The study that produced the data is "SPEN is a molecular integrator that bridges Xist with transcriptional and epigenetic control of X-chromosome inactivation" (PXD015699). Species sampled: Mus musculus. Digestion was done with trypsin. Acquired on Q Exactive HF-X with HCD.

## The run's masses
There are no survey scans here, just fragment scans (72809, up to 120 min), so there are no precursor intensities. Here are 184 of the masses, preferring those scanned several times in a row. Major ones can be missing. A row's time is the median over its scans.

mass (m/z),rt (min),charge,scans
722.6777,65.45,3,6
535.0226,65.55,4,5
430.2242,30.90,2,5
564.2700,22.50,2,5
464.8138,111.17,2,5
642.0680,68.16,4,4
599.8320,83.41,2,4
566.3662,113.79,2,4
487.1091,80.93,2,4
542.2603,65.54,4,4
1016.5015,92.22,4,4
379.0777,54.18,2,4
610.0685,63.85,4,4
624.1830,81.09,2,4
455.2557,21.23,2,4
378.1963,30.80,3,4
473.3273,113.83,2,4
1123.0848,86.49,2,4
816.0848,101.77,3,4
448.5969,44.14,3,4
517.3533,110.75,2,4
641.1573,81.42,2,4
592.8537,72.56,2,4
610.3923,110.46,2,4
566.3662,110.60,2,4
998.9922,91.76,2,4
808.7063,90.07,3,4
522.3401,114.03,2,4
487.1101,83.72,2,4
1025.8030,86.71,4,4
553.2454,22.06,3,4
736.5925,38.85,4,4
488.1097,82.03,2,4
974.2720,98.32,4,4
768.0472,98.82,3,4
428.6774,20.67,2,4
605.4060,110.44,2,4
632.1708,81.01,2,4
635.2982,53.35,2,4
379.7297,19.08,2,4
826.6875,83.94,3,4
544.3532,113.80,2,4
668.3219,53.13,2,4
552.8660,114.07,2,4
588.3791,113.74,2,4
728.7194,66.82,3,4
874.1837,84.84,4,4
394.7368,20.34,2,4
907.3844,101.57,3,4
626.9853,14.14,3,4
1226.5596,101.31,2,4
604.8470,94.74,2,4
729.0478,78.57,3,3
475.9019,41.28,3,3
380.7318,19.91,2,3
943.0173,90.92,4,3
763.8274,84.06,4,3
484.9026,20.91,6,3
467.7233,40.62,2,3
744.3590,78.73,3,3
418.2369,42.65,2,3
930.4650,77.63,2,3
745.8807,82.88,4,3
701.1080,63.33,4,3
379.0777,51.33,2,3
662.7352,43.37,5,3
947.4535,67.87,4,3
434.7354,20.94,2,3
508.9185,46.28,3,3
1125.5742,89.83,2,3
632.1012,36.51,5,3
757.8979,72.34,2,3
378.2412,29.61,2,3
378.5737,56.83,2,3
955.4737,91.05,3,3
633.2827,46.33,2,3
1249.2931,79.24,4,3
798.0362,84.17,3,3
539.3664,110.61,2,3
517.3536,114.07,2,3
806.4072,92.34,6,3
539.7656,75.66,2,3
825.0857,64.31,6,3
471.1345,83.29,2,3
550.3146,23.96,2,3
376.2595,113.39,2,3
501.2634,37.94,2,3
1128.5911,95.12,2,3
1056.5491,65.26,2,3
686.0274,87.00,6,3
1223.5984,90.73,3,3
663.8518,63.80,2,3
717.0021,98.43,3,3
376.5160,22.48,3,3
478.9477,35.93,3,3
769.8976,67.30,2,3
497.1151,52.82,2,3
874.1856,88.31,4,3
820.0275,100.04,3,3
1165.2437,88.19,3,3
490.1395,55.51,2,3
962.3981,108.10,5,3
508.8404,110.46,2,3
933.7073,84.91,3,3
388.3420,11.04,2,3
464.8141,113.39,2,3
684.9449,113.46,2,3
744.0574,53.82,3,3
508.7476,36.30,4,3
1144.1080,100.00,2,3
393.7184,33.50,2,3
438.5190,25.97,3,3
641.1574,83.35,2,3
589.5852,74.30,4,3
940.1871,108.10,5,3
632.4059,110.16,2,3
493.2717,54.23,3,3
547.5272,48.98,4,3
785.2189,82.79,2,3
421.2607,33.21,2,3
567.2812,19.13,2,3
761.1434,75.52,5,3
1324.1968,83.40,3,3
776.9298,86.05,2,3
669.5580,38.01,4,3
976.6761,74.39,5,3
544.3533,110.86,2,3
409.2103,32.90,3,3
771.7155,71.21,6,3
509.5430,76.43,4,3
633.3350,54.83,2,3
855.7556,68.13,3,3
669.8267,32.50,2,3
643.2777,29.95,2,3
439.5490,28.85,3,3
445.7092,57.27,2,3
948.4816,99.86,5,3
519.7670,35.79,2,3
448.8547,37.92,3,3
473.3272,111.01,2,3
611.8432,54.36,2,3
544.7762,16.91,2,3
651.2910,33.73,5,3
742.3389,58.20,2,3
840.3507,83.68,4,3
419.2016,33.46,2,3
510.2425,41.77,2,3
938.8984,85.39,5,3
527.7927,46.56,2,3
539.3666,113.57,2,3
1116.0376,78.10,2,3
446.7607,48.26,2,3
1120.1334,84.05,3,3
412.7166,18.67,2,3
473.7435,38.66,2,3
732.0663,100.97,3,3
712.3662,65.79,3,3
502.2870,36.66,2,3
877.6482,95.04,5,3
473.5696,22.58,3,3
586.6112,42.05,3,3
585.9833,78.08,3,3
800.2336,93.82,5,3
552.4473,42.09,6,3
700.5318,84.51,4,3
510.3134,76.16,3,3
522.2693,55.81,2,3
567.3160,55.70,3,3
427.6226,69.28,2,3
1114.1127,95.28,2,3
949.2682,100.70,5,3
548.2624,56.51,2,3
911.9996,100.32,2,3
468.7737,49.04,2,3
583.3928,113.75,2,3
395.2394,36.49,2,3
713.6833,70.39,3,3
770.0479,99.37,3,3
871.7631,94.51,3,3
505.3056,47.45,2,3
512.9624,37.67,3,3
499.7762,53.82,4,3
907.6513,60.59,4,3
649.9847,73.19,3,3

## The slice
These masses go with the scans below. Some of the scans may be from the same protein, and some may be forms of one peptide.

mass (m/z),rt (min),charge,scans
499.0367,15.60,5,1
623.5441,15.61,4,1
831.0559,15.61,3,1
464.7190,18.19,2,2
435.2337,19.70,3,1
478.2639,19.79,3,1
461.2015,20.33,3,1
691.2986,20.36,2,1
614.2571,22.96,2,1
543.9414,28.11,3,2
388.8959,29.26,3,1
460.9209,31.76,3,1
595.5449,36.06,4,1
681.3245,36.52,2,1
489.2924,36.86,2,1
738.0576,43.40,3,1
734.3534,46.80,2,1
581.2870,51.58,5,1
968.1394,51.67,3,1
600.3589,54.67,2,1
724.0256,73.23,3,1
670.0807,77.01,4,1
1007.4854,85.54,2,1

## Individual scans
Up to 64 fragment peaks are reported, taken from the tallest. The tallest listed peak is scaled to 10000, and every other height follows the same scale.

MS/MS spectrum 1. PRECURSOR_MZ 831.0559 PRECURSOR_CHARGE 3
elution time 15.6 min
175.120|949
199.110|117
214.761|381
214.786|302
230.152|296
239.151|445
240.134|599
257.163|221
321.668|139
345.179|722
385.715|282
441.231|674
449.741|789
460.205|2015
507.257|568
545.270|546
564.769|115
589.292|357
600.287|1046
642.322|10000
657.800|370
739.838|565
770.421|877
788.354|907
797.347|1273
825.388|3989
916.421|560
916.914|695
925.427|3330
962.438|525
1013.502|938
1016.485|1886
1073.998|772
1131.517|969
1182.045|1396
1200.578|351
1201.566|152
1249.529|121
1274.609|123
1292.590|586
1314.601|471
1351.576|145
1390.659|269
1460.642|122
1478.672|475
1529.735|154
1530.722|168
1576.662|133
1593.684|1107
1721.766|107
Leading candidate: KTDDGSTEKSKDADDQKPGPSER - very high
Identified fragments:
ion	m/z
y_6	642.32
parent-NH3^3	825.39
b_17^2	925.43
b_4	460.21
y_19^2	1016.49
y_22^2	1182.05
b_15^2	797.35
b_15	1593.68
y_11^2	600.29
y_21^2	1131.52
y_1	175.12
y_9	1013.50
b_15-H2O^2	788.35
y_7	770.42
y_8^2	449.74
y_20^2	1074.00
b_3	345.18
b_17-NH3^2	916.91
y_8-NH3^2	441.23
b_12	1292.59
y_9^2	507.26
b_14^2	739.84
b_17-H2O^2	916.42
y_5	545.27
b_9	962.44
b_14	1478.67
y_12	1314.60
y_12^2	657.80
b_11^2	589.29
b_2	230.15
y_7^2	385.72
internal-QK	257.16
y_14	1529.74
y_6^2	321.67
b_15-NH3	1576.66
b_12-H2O	1274.61
b_14-H2O	1460.64
y_10^2	564.77
b_16	1721.77

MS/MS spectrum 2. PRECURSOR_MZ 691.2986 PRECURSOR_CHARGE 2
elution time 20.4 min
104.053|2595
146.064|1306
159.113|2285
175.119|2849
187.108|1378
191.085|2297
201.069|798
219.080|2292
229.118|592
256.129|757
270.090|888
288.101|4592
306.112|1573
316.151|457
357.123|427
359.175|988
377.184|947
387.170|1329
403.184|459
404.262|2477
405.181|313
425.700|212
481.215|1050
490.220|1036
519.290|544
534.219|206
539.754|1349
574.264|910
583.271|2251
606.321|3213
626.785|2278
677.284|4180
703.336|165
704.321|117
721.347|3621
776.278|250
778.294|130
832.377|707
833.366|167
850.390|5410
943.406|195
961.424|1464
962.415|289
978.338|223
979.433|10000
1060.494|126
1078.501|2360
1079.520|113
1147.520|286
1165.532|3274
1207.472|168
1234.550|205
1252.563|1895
Leading candidate: M(+15.99)S(-18.01)SVEEDSDTKR - moderate / M(+15.99)SS(-18.01)VEEDSDTKR - very low
Same sequence; the site is what is uncertain.
Identified fragments for the first candidate:
ion	m/z
y_8	979.43
y_7	850.39
y_6	721.35
y_10	1165.53
y_5	606.32
y_1	175.12
imm(M)	104.05
y_3	404.26
y_9	1078.50
internal-SV-CO	159.11
y_10^2	583.27
y_8-H2O	961.42
internal-SV	187.11
y_9^2	539.75
y_8-H2O^2	481.22
y_8^2	490.22
y_10-H2O^2	574.26
internal-S(-18.01)SV	256.13
y_7-H2O	832.38
internal-VE	229.12
y_4	519.29
internal-SVE	316.15
y_8-NH3	962.42
y_10-H2O	1147.52
b_7	776.28
b_9	978.34
y_7^2	425.70
y_11	1234.55
b_11	1207.47
y_7-NH3	833.37
y_6-H2O	703.34
y_9-H2O	1060.49
y_6-NH3	704.32

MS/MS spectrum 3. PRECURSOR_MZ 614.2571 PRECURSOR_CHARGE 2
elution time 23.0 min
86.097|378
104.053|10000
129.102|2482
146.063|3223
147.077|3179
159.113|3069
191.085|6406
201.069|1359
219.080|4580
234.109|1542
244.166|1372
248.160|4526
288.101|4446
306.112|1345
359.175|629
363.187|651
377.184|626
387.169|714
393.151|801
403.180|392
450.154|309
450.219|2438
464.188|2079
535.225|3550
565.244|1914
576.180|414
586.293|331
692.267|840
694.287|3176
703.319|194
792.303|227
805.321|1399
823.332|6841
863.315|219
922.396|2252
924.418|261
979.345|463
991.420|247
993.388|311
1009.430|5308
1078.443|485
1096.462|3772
Leading candidate: MSSVEEDSDTK - very high
Identified fragments:
ion	m/z
imm(M)	104.05
y_7	823.33
a_2	191.09
y_9	1009.43
b_2	219.08
y_2	248.16
b_3-H2O	288.10
y_10	1096.46
y_6	694.29
y_1-H2O	129.10
y_4	450.22
y_8	922.40
y_5	565.24
y_7-H2O	805.32
b_2-H2O	201.07
b_3	306.11
b_4-H2O	387.17
y_3	363.19
y_10-H2O	1078.44
internal-SSVE	403.18
y_9-H2O	991.42

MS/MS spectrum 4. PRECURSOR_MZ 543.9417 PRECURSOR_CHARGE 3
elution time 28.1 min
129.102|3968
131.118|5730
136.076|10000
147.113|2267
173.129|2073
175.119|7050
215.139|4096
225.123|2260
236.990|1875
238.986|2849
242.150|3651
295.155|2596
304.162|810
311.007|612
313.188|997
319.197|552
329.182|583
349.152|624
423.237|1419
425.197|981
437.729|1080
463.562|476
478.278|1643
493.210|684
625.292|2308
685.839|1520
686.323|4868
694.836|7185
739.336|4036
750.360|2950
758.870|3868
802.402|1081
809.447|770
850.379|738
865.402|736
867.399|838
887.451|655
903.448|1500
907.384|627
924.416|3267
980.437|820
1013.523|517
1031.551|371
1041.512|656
Leading candidate: LQAQWEREERER - very high
Identified fragments:
ion	m/z
y_10^2	694.84
y_1	175.12
y_10-NH3^2	686.32
b_6-NH3	739.34
y_11^2	758.87
b_2	242.15
y_11-NH3^2	750.36
y_4^2	295.16
b_2-NH3	225.12
y_10-H2O^2	685.84
b_4-H2O	423.24
y_6^2	437.73
b_3	313.19
y_2	304.16
b_8	1041.51
a_8	1013.52
y_10^3	463.56
Probable co-eluting peptide: YGQNSDFTR/2 at m/z 544.24, with b_3 349.15, y_5 625.29, y_7 867.40, y_8 924.42

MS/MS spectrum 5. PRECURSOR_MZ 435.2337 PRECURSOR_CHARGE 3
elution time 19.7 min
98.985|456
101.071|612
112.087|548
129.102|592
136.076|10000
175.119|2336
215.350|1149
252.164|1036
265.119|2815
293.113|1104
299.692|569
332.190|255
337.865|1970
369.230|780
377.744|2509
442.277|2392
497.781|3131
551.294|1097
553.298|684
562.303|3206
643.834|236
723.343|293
Leading candidate: YEQERRPAVR - very high
Identified fragments:
ion	m/z
imm(Y)	136.08
y_9-NH3^2	562.30
y_8-NH3^2	497.78
a_2	265.12
y_6^2	377.74
y_4	442.28
y_1	175.12
y_8^3	337.87
b_2	293.11
y_6-NH3^2	369.23
imm(Q)	101.07
y_5^2	299.69
imm(R-NH3)	112.09

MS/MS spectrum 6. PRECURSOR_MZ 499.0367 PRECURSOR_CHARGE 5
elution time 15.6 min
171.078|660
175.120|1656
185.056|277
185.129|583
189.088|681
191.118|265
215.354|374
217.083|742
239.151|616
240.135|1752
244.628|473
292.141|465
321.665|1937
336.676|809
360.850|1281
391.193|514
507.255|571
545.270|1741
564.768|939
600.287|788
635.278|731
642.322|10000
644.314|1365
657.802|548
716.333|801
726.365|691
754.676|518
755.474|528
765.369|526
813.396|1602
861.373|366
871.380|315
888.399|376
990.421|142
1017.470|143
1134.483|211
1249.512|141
The same neutral mass as scan 1, in a different charge state and at about the same time. The peaks in common include that scan's y_1, y_5, y_6, y_6^2, y_9^2, y_10^2, y_11^2 and y_12^2.
Leading candidate: KTDDGSTEKSKDADDQKPGPSER - very high
Identified fragments:
ion	m/z
y_6	642.32
y_6^2	321.67
y_5	545.27
y_1	175.12
y_10^2	564.77
y_20^3	716.33
y_11^2	600.29
internal-TD	217.08
internal-ST	189.09
internal-ST-H2O	171.08
y_9^2	507.26
y_12^2	657.80
y_14^2	765.37
y_21^3	754.68
y_3	391.19
y_4^2	244.63
b_16^2	861.37

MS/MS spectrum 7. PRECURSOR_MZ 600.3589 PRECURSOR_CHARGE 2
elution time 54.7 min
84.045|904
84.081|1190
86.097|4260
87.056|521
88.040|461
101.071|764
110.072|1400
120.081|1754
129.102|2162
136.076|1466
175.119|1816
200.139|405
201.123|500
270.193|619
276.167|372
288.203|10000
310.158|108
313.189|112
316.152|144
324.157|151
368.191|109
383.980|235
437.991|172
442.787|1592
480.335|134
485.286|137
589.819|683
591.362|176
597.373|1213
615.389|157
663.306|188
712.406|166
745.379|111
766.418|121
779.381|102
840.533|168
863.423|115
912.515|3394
Leading candidate: LSDLRVIDLR - high
Identified fragments:
ion	m/z
y_2	288.20
imm(L/I)	86.10
b_8	912.52
y_1	175.12
y_7^2	442.79
y_5-H2O	597.37
y_2-H2O	270.19
b_2	201.12
imm(D)	88.04
y_5	615.39
b_3	316.15

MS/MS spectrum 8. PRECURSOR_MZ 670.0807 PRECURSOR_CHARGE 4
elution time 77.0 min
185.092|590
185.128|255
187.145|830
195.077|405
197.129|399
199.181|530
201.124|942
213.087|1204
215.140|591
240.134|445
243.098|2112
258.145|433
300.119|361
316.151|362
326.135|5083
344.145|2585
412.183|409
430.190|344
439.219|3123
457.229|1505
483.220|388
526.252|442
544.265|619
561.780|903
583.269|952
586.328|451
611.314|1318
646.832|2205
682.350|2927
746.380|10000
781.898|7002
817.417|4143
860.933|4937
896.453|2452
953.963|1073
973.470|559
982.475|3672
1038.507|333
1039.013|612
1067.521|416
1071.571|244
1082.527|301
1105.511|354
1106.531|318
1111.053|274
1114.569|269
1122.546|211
Leading candidate: (+42.01)-AETLSGLGDASAAGAAAVSSAASETGTRR - very high
Identified fragments:
ion	m/z
y_16^2	746.38
y_17^2	781.90
b_3-H2O	326.14
y_19^2	860.93
y_18^2	817.42
y_22^2	982.48
y_14^2	682.35
b_3	344.15
y_20^2	896.45
y_13^2	646.83
b_2	243.10
b_4	457.23
y_12^2	611.31
y_21^2	953.96
b_6-H2O	583.27
internal-LS	201.12
y_11^2	561.78
internal-TL-CO	187.15
b_5	544.27
y_23^2	1039.01
internal-TL	215.14
y_22-H2O^2	973.47
internal-LSG-H2O	240.13
b_5-H2O	526.25
internal-LSG	258.15
y_24^2	1067.52
internal-TL-H2O	197.13
a_3	316.15
y_25^2	1111.05
y_11	1122.55

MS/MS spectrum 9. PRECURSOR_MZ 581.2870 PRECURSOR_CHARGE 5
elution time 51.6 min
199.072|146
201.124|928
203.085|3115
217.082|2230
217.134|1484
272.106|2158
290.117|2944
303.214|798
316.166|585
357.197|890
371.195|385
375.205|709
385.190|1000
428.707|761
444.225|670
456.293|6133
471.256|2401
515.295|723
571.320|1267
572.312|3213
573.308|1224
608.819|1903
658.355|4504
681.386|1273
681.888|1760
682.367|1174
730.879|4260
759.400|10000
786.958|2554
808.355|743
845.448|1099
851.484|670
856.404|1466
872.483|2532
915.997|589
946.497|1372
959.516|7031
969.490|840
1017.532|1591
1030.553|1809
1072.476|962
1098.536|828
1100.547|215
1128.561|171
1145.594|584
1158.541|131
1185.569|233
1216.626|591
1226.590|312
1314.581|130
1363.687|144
Leading candidate: SEPVKEEGSELEQPFAQATSSVGPDRK - very high
Identified fragments:
ion	m/z
y_14^2	730.88
y_5	572.31
b_2	217.08
y_12^2	608.82
y_10	1017.53
b_8	856.40
y_9	946.50
y_8	845.45
b_10	1072.48
y_2	303.21
b_8^2	428.71
y_4	515.30
internal-QPFA	444.23
y_12	1216.63
internal-PFA	316.17
y_11	1145.59
y_7-NH3^2	371.20
b_11	1185.57
y_11-NH3	1128.56
b_2-H2O	199.07
y_13	1363.69

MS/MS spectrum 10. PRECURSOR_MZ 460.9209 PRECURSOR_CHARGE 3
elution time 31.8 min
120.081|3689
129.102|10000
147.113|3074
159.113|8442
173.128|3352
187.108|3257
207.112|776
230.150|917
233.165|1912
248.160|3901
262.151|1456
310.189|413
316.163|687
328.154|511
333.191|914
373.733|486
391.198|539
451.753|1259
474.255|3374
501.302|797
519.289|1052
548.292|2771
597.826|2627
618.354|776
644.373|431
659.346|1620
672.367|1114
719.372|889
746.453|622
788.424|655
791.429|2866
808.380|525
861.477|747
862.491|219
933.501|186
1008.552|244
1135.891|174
Leading candidate: SVVSFDKVKESR - very high
Identified fragments:
ion	m/z
a_2	159.11
imm(F)	120.08
b_2	187.11
y_9^2	548.29
y_10^2	597.83
y_2	262.15
y_4	519.29
y_5	618.35
y_7	861.48
y_6	746.45
y_3	391.20
y_6^2	373.73
y_8	1008.55

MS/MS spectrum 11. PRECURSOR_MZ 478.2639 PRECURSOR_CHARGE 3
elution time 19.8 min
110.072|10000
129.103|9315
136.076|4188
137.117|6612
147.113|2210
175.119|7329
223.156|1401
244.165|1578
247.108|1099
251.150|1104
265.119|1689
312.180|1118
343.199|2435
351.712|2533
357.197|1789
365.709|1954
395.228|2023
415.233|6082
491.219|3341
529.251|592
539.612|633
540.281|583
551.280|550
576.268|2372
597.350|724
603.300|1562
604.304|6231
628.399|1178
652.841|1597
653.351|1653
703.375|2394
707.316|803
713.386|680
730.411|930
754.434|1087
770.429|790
Leading candidate: KGRPPGHVLSNDR - high
Identified fragments:
ion	m/z
imm(H)	110.07
y_1	175.12
y_5	604.30
y_4	491.22
y_6	703.38
b_7^2	365.71
b_7-NH3^2	357.20
y_12^2	652.84
b_7	730.41
b_7-NH3	713.39

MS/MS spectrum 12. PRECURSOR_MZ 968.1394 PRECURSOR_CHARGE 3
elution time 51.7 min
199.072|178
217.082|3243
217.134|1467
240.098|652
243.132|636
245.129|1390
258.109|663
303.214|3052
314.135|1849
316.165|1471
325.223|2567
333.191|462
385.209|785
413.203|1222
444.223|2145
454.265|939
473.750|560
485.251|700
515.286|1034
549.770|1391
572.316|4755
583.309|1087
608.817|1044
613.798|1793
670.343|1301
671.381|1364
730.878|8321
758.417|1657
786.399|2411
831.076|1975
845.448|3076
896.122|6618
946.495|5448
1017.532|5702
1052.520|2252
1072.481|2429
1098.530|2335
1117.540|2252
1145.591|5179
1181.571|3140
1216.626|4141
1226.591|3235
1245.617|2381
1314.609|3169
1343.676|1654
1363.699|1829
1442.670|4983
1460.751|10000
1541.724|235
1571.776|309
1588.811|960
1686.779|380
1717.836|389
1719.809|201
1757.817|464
The same neutral mass as scan 9, at another charge and at about the same time. Shared peaks include scan 9's y_8, y_9, y_10, y_11, y_12, y_12^2, y_13 and y_14^2.
Leading candidate: SEPVKEEGSELEQPFAQATSSVGPDRK - very high
Identified fragments:
ion	m/z
y_14	1460.75
y_14^2	730.88
y_25^3	896.12
y_10	1017.53
y_9	946.50
y_11	1145.59
b_13	1442.67
y_5	572.32
y_12	1216.63
b_2	217.08
b_12	1314.61
y_22^2	1181.57
y_8	845.45
y_2	303.21
internal-PVK	325.22
b_10	1072.48
y_15-NH3^2	786.40
y_23^2	1245.62
y_20^2	1052.52
internal-QPFA	444.22
b_3	314.14
y_13	1363.70
y_7	758.42
y_25^2	1343.68
internal-PFA	316.17
internal-PF-CO	217.13
internal-PF	245.13
y_6	671.38
b_6	670.34
b_4	413.20
internal-PVKEE	583.31
y_12^2	608.82
y_15	1588.81
internal-EPVK	454.27
a_4	385.21
internal-EQ	258.11
internal-EQ-H2O	240.10
internal-EL	243.13
y_9^2	473.75
b_16	1757.82
y_16	1717.84
b_15	1686.78
y_15-NH3	1571.78
b_2-H2O	199.07

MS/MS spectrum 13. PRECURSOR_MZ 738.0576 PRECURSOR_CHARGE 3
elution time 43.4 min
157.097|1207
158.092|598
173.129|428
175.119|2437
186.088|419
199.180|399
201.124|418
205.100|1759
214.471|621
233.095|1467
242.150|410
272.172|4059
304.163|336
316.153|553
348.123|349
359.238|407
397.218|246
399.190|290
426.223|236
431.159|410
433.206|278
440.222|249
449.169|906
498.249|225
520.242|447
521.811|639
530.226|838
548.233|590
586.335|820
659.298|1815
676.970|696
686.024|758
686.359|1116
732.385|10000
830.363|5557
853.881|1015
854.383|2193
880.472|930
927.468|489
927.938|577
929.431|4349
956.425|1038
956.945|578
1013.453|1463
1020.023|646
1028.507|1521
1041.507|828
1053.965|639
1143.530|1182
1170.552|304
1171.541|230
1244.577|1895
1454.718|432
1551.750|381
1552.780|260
Compared with scan 4, this peptide measures about 582.35 Da heavier. The peaks in common include scan 4's b_2, b_8 and y_1. Shifted by that mass, divided by the ion's charge: scan 4's y_4^2 to 586.34 (y_9^2 here).
Leading candidate: LQAQWEREERERLEIAR - high
Identified fragments:
ion	m/z
parent-NH3^3	732.39
y_1	175.12
b_8	1041.51
y_9^2	586.34
y_8^2	521.81
y_1-NH3	158.09
b_14^2	927.47
b_2	242.15
y_3	359.24
b_9	1170.55

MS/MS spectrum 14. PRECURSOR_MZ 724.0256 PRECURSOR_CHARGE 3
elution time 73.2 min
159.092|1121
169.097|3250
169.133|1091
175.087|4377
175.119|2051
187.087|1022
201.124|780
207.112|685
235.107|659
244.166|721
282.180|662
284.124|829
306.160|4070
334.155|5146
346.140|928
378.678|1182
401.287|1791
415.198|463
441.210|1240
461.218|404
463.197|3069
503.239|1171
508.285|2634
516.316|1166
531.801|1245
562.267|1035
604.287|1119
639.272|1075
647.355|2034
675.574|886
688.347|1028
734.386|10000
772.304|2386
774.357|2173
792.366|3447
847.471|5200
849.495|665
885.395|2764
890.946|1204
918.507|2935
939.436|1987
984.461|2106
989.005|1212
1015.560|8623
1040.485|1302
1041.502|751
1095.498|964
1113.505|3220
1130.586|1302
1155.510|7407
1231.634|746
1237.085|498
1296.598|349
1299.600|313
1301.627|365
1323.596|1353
Leading candidate: RSQMTTSFTDPAISMDLLR - very high
Identified fragments:
ion	m/z
y_6	734.39
y_9	1015.56
b_10	1155.51
y_7	847.47
b_7	792.37
internal-PA	169.10
y_8	918.51
b_16^2	885.40
y_9^2	508.29
b_7-H2O	774.36
y_1	175.12
y_5	647.36
b_8	939.44
y_3	401.29
b_12	1323.60
b_9	1040.49
y_10	1130.59
b_4	503.24
y_4	516.32
b_5	604.29
internal-DPA	284.12
internal-IS	201.12
y_11	1231.63
internal-SF-CO	207.11
internal-PAI	282.18
internal-SF	235.11
b_8-H2O^2	461.22

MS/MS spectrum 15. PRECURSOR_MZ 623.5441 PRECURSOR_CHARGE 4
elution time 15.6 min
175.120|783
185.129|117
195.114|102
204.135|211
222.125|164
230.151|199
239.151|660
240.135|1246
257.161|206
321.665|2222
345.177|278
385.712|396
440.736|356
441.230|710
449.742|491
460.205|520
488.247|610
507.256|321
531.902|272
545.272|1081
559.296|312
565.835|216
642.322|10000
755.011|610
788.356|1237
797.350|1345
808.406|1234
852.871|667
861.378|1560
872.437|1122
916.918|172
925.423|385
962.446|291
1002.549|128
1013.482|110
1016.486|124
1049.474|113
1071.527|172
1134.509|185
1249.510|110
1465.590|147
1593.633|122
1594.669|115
Same neutral mass as scan 6, in a different charge state and at about the same time. Shared peaks include that scan's b_16^2, y_1, y_5, y_6, y_6^2 and y_9^2.
Leading candidate: KTDDGSTEKSKDADDQKPGPSER - very high
Identified fragments:
ion	m/z
y_6	642.32
y_6^2	321.67
b_16^2	861.38
b_15^2	797.35
y_22^3	788.36
y_5	545.27
y_1	175.12
y_8-NH3^2	441.23
b_16-NH3^2	852.87
y_4	488.25
b_4	460.21
y_8^2	449.74
y_7^2	385.71
b_17^2	925.42
y_8-H2O^2	440.74
y_9^2	507.26
b_9	962.45
b_3	345.18
b_15^3	531.90
internal-QK	257.16
b_2	230.15
b_17-NH3^2	916.92
y_19^2	1016.49
b_10	1049.47

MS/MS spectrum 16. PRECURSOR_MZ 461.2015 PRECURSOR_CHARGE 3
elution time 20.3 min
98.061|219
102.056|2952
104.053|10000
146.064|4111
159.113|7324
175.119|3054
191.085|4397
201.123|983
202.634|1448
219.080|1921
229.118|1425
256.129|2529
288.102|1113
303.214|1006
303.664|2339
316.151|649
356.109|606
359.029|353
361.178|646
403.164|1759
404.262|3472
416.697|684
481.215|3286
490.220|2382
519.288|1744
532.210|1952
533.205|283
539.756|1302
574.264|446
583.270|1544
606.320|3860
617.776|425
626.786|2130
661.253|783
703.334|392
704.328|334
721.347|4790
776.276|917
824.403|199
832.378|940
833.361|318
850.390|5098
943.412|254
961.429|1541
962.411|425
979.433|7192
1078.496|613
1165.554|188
Leading candidate: M(+15.99)S(-18.01)SVEEDSDTKR - low / M(+15.99)SS(-18.01)VEEDSDTKR - low
Same sequence; the site is what is uncertain.
Identified fragments for the first candidate:
ion	m/z
imm(M)	104.05
y_8	979.43
y_7	850.39
y_6	721.35
y_5	606.32
y_3	404.26
y_8-H2O^2	481.22
y_1	175.12
imm(E)	102.06
internal-S(-18.01)SV	256.13
y_8^2	490.22
y_5^2	303.66
b_5	532.21
b_4	403.16
y_4	519.29
y_10^2	583.27
y_8-H2O	961.43
y_3^2	202.63
internal-VE	229.12
y_9^2	539.76
y_2	303.21
internal-VE-CO	201.12
y_7-H2O	832.38
b_7	776.28
b_6	661.25
y_7-H2O^2	416.70
internal-SVE	316.15
y_6^2	361.18
y_9	1078.50
y_10-H2O^2	574.26
y_11^2	617.78
y_8-NH3	962.41
y_6-H2O	703.33
y_6-NH3	704.33
y_7-NH3	833.36

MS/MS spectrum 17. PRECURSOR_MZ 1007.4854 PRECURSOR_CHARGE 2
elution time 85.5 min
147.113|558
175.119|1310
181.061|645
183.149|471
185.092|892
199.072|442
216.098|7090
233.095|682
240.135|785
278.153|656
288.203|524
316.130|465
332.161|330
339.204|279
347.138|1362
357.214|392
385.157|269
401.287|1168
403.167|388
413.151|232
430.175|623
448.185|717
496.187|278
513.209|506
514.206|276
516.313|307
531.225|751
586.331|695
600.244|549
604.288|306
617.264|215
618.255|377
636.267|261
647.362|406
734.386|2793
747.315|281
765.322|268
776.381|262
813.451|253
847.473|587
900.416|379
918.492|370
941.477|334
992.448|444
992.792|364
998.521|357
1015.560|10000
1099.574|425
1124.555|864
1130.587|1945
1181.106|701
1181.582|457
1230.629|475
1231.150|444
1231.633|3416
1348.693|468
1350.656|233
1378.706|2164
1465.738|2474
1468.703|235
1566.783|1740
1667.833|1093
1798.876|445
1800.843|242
Against scan 14, the neutral mass is about 156.10 Da lighter. The peaks in common include scan 14's y_3, y_4, y_5, y_6, y_7, y_9, y_10 and y_11. Moved by the same mass: scan 14's b_4 to 347.14 (b_3 here), b_5 to 448.19 (b_4 here), b_7 to 636.27 (b_6 here).
Leading candidate: SQMTTSFTDPAISMDLLR - very high
Identified fragments:
ion	m/z
y_9	1015.56
b_2	216.10
y_11	1231.63
y_6	734.39
y_13	1465.74
y_12	1378.71
y_10	1130.59
y_14	1566.78
b_3	347.14
y_1	175.12
y_3	401.29
y_15	1667.83
b_5-H2O	531.23
b_4	448.19
internal-MT	233.10
b_4-H2O	430.18
y_7	847.47
y_2	288.20
y_16	1798.88
b_2-NH3	199.07
y_5	647.36
b_6-H2O	618.26
internal-ISM	332.16
y_4	516.31
b_7-H2O	765.32
b_6	636.27

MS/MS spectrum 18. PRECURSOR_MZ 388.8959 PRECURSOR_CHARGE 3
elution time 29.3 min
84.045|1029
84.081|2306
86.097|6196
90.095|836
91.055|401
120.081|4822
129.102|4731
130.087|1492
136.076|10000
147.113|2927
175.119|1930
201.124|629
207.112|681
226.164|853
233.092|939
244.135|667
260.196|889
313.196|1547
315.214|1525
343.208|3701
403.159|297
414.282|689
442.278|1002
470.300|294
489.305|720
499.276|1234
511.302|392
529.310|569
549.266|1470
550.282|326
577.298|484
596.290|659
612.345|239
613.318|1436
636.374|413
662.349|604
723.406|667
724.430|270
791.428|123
Leading candidate: RSVVSFDKVK - very high
Identified fragments:
ion	m/z
imm(F)	120.08
y_1-H2O	129.10
b_3	343.21
y_1	147.11
imm(K-NH3)	84.08
a_3	315.21
y_1-NH3	130.09
b_4	442.28
y_4	489.31
a_4	414.28
y_6	723.41
b_5	529.31
y_5	636.37
b_5-H2O	511.30

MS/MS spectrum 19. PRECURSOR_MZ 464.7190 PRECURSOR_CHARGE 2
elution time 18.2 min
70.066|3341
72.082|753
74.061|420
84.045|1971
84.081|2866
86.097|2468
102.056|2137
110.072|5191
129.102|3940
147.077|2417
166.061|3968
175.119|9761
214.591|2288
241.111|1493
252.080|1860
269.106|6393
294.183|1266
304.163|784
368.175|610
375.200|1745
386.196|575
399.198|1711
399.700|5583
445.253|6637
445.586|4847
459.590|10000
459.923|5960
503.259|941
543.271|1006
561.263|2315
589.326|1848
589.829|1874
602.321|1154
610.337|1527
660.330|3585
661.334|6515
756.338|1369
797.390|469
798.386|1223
Leading candidate: MHVEQER - very high
Identified fragments:
ion	m/z
y_1	175.12
b_2	269.11
imm(H)	110.07
y_5	660.33
y_4	561.26
imm(E)	102.06
imm(E-H2O)	84.05
y_6^2	399.20
a_2	241.11
y_2	304.16
imm(V)	72.08
b_3	368.18
y_6	797.39

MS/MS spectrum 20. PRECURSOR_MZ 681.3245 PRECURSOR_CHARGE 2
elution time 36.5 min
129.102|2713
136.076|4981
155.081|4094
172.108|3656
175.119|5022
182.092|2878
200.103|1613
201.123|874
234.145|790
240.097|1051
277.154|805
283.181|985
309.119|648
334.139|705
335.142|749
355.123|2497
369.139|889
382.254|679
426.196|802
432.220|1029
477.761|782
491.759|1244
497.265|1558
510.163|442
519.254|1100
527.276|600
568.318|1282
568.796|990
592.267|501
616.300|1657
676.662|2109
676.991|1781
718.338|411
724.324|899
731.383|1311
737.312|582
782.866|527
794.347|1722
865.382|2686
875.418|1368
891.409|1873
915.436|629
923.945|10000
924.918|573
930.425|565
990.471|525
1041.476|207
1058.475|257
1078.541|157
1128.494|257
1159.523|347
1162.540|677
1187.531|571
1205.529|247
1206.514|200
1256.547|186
Leading candidate: (-17.03)-QQELRYEQER - very high
Identified fragments:
ion	m/z
y_1	175.12
imm(Y)	136.08
y_7^2	497.27
b_2	240.10
y_3	432.22
y_5	724.32
b_3	369.14
b_9	1187.53
b_7	930.43
b_8	1058.48
b_8-NH3	1041.48

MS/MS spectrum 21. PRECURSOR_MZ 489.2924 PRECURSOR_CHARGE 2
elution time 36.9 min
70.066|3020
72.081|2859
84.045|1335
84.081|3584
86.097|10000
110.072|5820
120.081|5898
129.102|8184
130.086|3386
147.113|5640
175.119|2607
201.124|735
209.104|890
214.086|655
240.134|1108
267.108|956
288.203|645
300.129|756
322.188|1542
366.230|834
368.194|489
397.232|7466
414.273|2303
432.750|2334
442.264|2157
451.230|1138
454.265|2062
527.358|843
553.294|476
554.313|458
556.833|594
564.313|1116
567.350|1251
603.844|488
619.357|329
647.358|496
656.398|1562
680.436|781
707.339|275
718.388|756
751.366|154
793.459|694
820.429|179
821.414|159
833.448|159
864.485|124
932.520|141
Leading candidate: LAHELPGIK - very high
Identified fragments:
ion	m/z
imm(L/I)	86.10
y_1-H2O	129.10
y_7^2	397.23
imm(H)	110.07
y_1	147.11
imm(K-NH3)	84.08
y_1-NH3	130.09
imm(P)	70.07
y_8^2	432.75
y_4	414.27
y_6	656.40
b_3	322.19
imm(E-H2O)	84.05
b_4	451.23
b_5	564.31
internal-HE	267.11
internal-AH	209.10
y_5	527.36
b_7	718.39
y_7	793.46

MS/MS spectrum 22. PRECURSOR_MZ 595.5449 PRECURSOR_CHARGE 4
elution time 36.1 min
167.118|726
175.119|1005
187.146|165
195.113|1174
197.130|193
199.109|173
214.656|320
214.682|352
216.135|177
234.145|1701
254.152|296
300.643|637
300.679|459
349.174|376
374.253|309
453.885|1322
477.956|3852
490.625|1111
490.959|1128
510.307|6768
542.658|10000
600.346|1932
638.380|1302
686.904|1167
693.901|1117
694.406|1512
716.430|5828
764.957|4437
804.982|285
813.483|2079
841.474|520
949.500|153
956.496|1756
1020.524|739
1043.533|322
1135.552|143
Leading candidate: RPYEVDGRRDDAYWPEAKR - high
Identified fragments:
ion	m/z
y_5	600.35
b_11^3	453.89
y_1	175.12
y_8	1020.52
y_5^2	300.68
y_3	374.25
y_9	1135.55

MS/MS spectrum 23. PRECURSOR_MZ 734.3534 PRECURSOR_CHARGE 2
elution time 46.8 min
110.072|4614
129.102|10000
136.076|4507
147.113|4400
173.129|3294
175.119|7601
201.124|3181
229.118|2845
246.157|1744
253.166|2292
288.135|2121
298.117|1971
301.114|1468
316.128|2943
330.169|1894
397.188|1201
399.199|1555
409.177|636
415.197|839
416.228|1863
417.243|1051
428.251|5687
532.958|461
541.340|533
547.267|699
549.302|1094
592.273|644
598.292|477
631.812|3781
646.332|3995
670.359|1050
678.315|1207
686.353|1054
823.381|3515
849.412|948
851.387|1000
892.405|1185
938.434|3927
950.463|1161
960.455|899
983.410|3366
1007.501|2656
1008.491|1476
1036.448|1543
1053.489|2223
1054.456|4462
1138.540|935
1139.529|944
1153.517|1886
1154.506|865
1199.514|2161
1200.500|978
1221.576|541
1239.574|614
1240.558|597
Leading candidate: IDTMGTYHGMTLK - very high
Identified fragments:
ion	m/z
y_1-H2O	129.10
imm(H)	110.07
imm(Y)	136.08
y_1	147.11
a_2	201.12
b_2	229.12
y_9	1007.50
b_3	330.17
y_8	950.46
y_5	549.30
y_6	686.35
y_7	849.41
y_10	1138.54
y_11	1239.57
y_11-H2O	1221.58

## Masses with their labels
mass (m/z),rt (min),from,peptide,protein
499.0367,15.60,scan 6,KTDDGSTEKSKDADDQKPGPSER,Safb
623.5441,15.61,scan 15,KTDDGSTEKSKDADDQKPGPSER,Safb
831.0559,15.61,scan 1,KTDDGSTEKSKDADDQKPGPSER,Safb
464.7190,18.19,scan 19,MHVEQER,Safb
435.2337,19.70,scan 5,YEQERRPAVR,Safb
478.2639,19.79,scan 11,KGRPPGHVLSNDR,Dnttip1
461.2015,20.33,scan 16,M(+15.99)S(-18.01)SVEEDSDTKR (site uncertain),Safb
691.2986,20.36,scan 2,M(+15.99)S(-18.01)SVEEDSDTKR (site uncertain),Safb
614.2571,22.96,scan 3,MSSVEEDSDTK,Safb
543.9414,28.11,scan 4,LQAQWEREERER,Safb
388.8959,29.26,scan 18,RSVVSFDKVK,Safb
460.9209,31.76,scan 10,SVVSFDKVKESR,Safb
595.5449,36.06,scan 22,RPYEVDGRRDDAYWPEAKR,Safb
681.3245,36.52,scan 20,(-17.03)-QQELRYEQER,Safb
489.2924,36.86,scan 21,LAHELPGIK,Dnttip1
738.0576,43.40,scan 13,LQAQWEREERERLEIAR,Safb
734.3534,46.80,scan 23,IDTMGTYHGMTLK,Cdc73
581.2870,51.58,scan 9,SEPVKEEGSELEQPFAQATSSVGPDRK,Safb (or a close relative)
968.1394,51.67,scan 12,SEPVKEEGSELEQPFAQATSSVGPDRK,Safb (or a close relative)
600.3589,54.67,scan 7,LSDLRVIDLR,Safb (or a close relative)
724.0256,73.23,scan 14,RSQMTTSFTDPAISMDLLR,Dnttip1
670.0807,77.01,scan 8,(+42.01)-AETLSGLGDASAAGAAAVSSAASETGTRR,Safb
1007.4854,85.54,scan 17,SQMTTSFTDPAISMDLLR,Dnttip1

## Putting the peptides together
- Scans 1, 2, 3, 4, 5, 6, 7, 8, 9, 10, 12, 13, 15, 16, 18, 19, 20 and 22: 14 peptides of Scaffold attachment factor B1 (Safb, D3YXK2). These scans cover residues 2-40, 227-253, 404-415, 549-571, 622-634, 654-670, 695-701 and 718-751 of its 937 residues. 2 of the peptides could also come from a close relative.
- Scans 11, 14, 17 and 21: 4 peptides of Deoxynucleotidyltransferase terminal-interacting protein 1 (Dnttip1, Q99LB0). These scans cover residues 53-71, 139-147 and 167-179 of its 328 residues.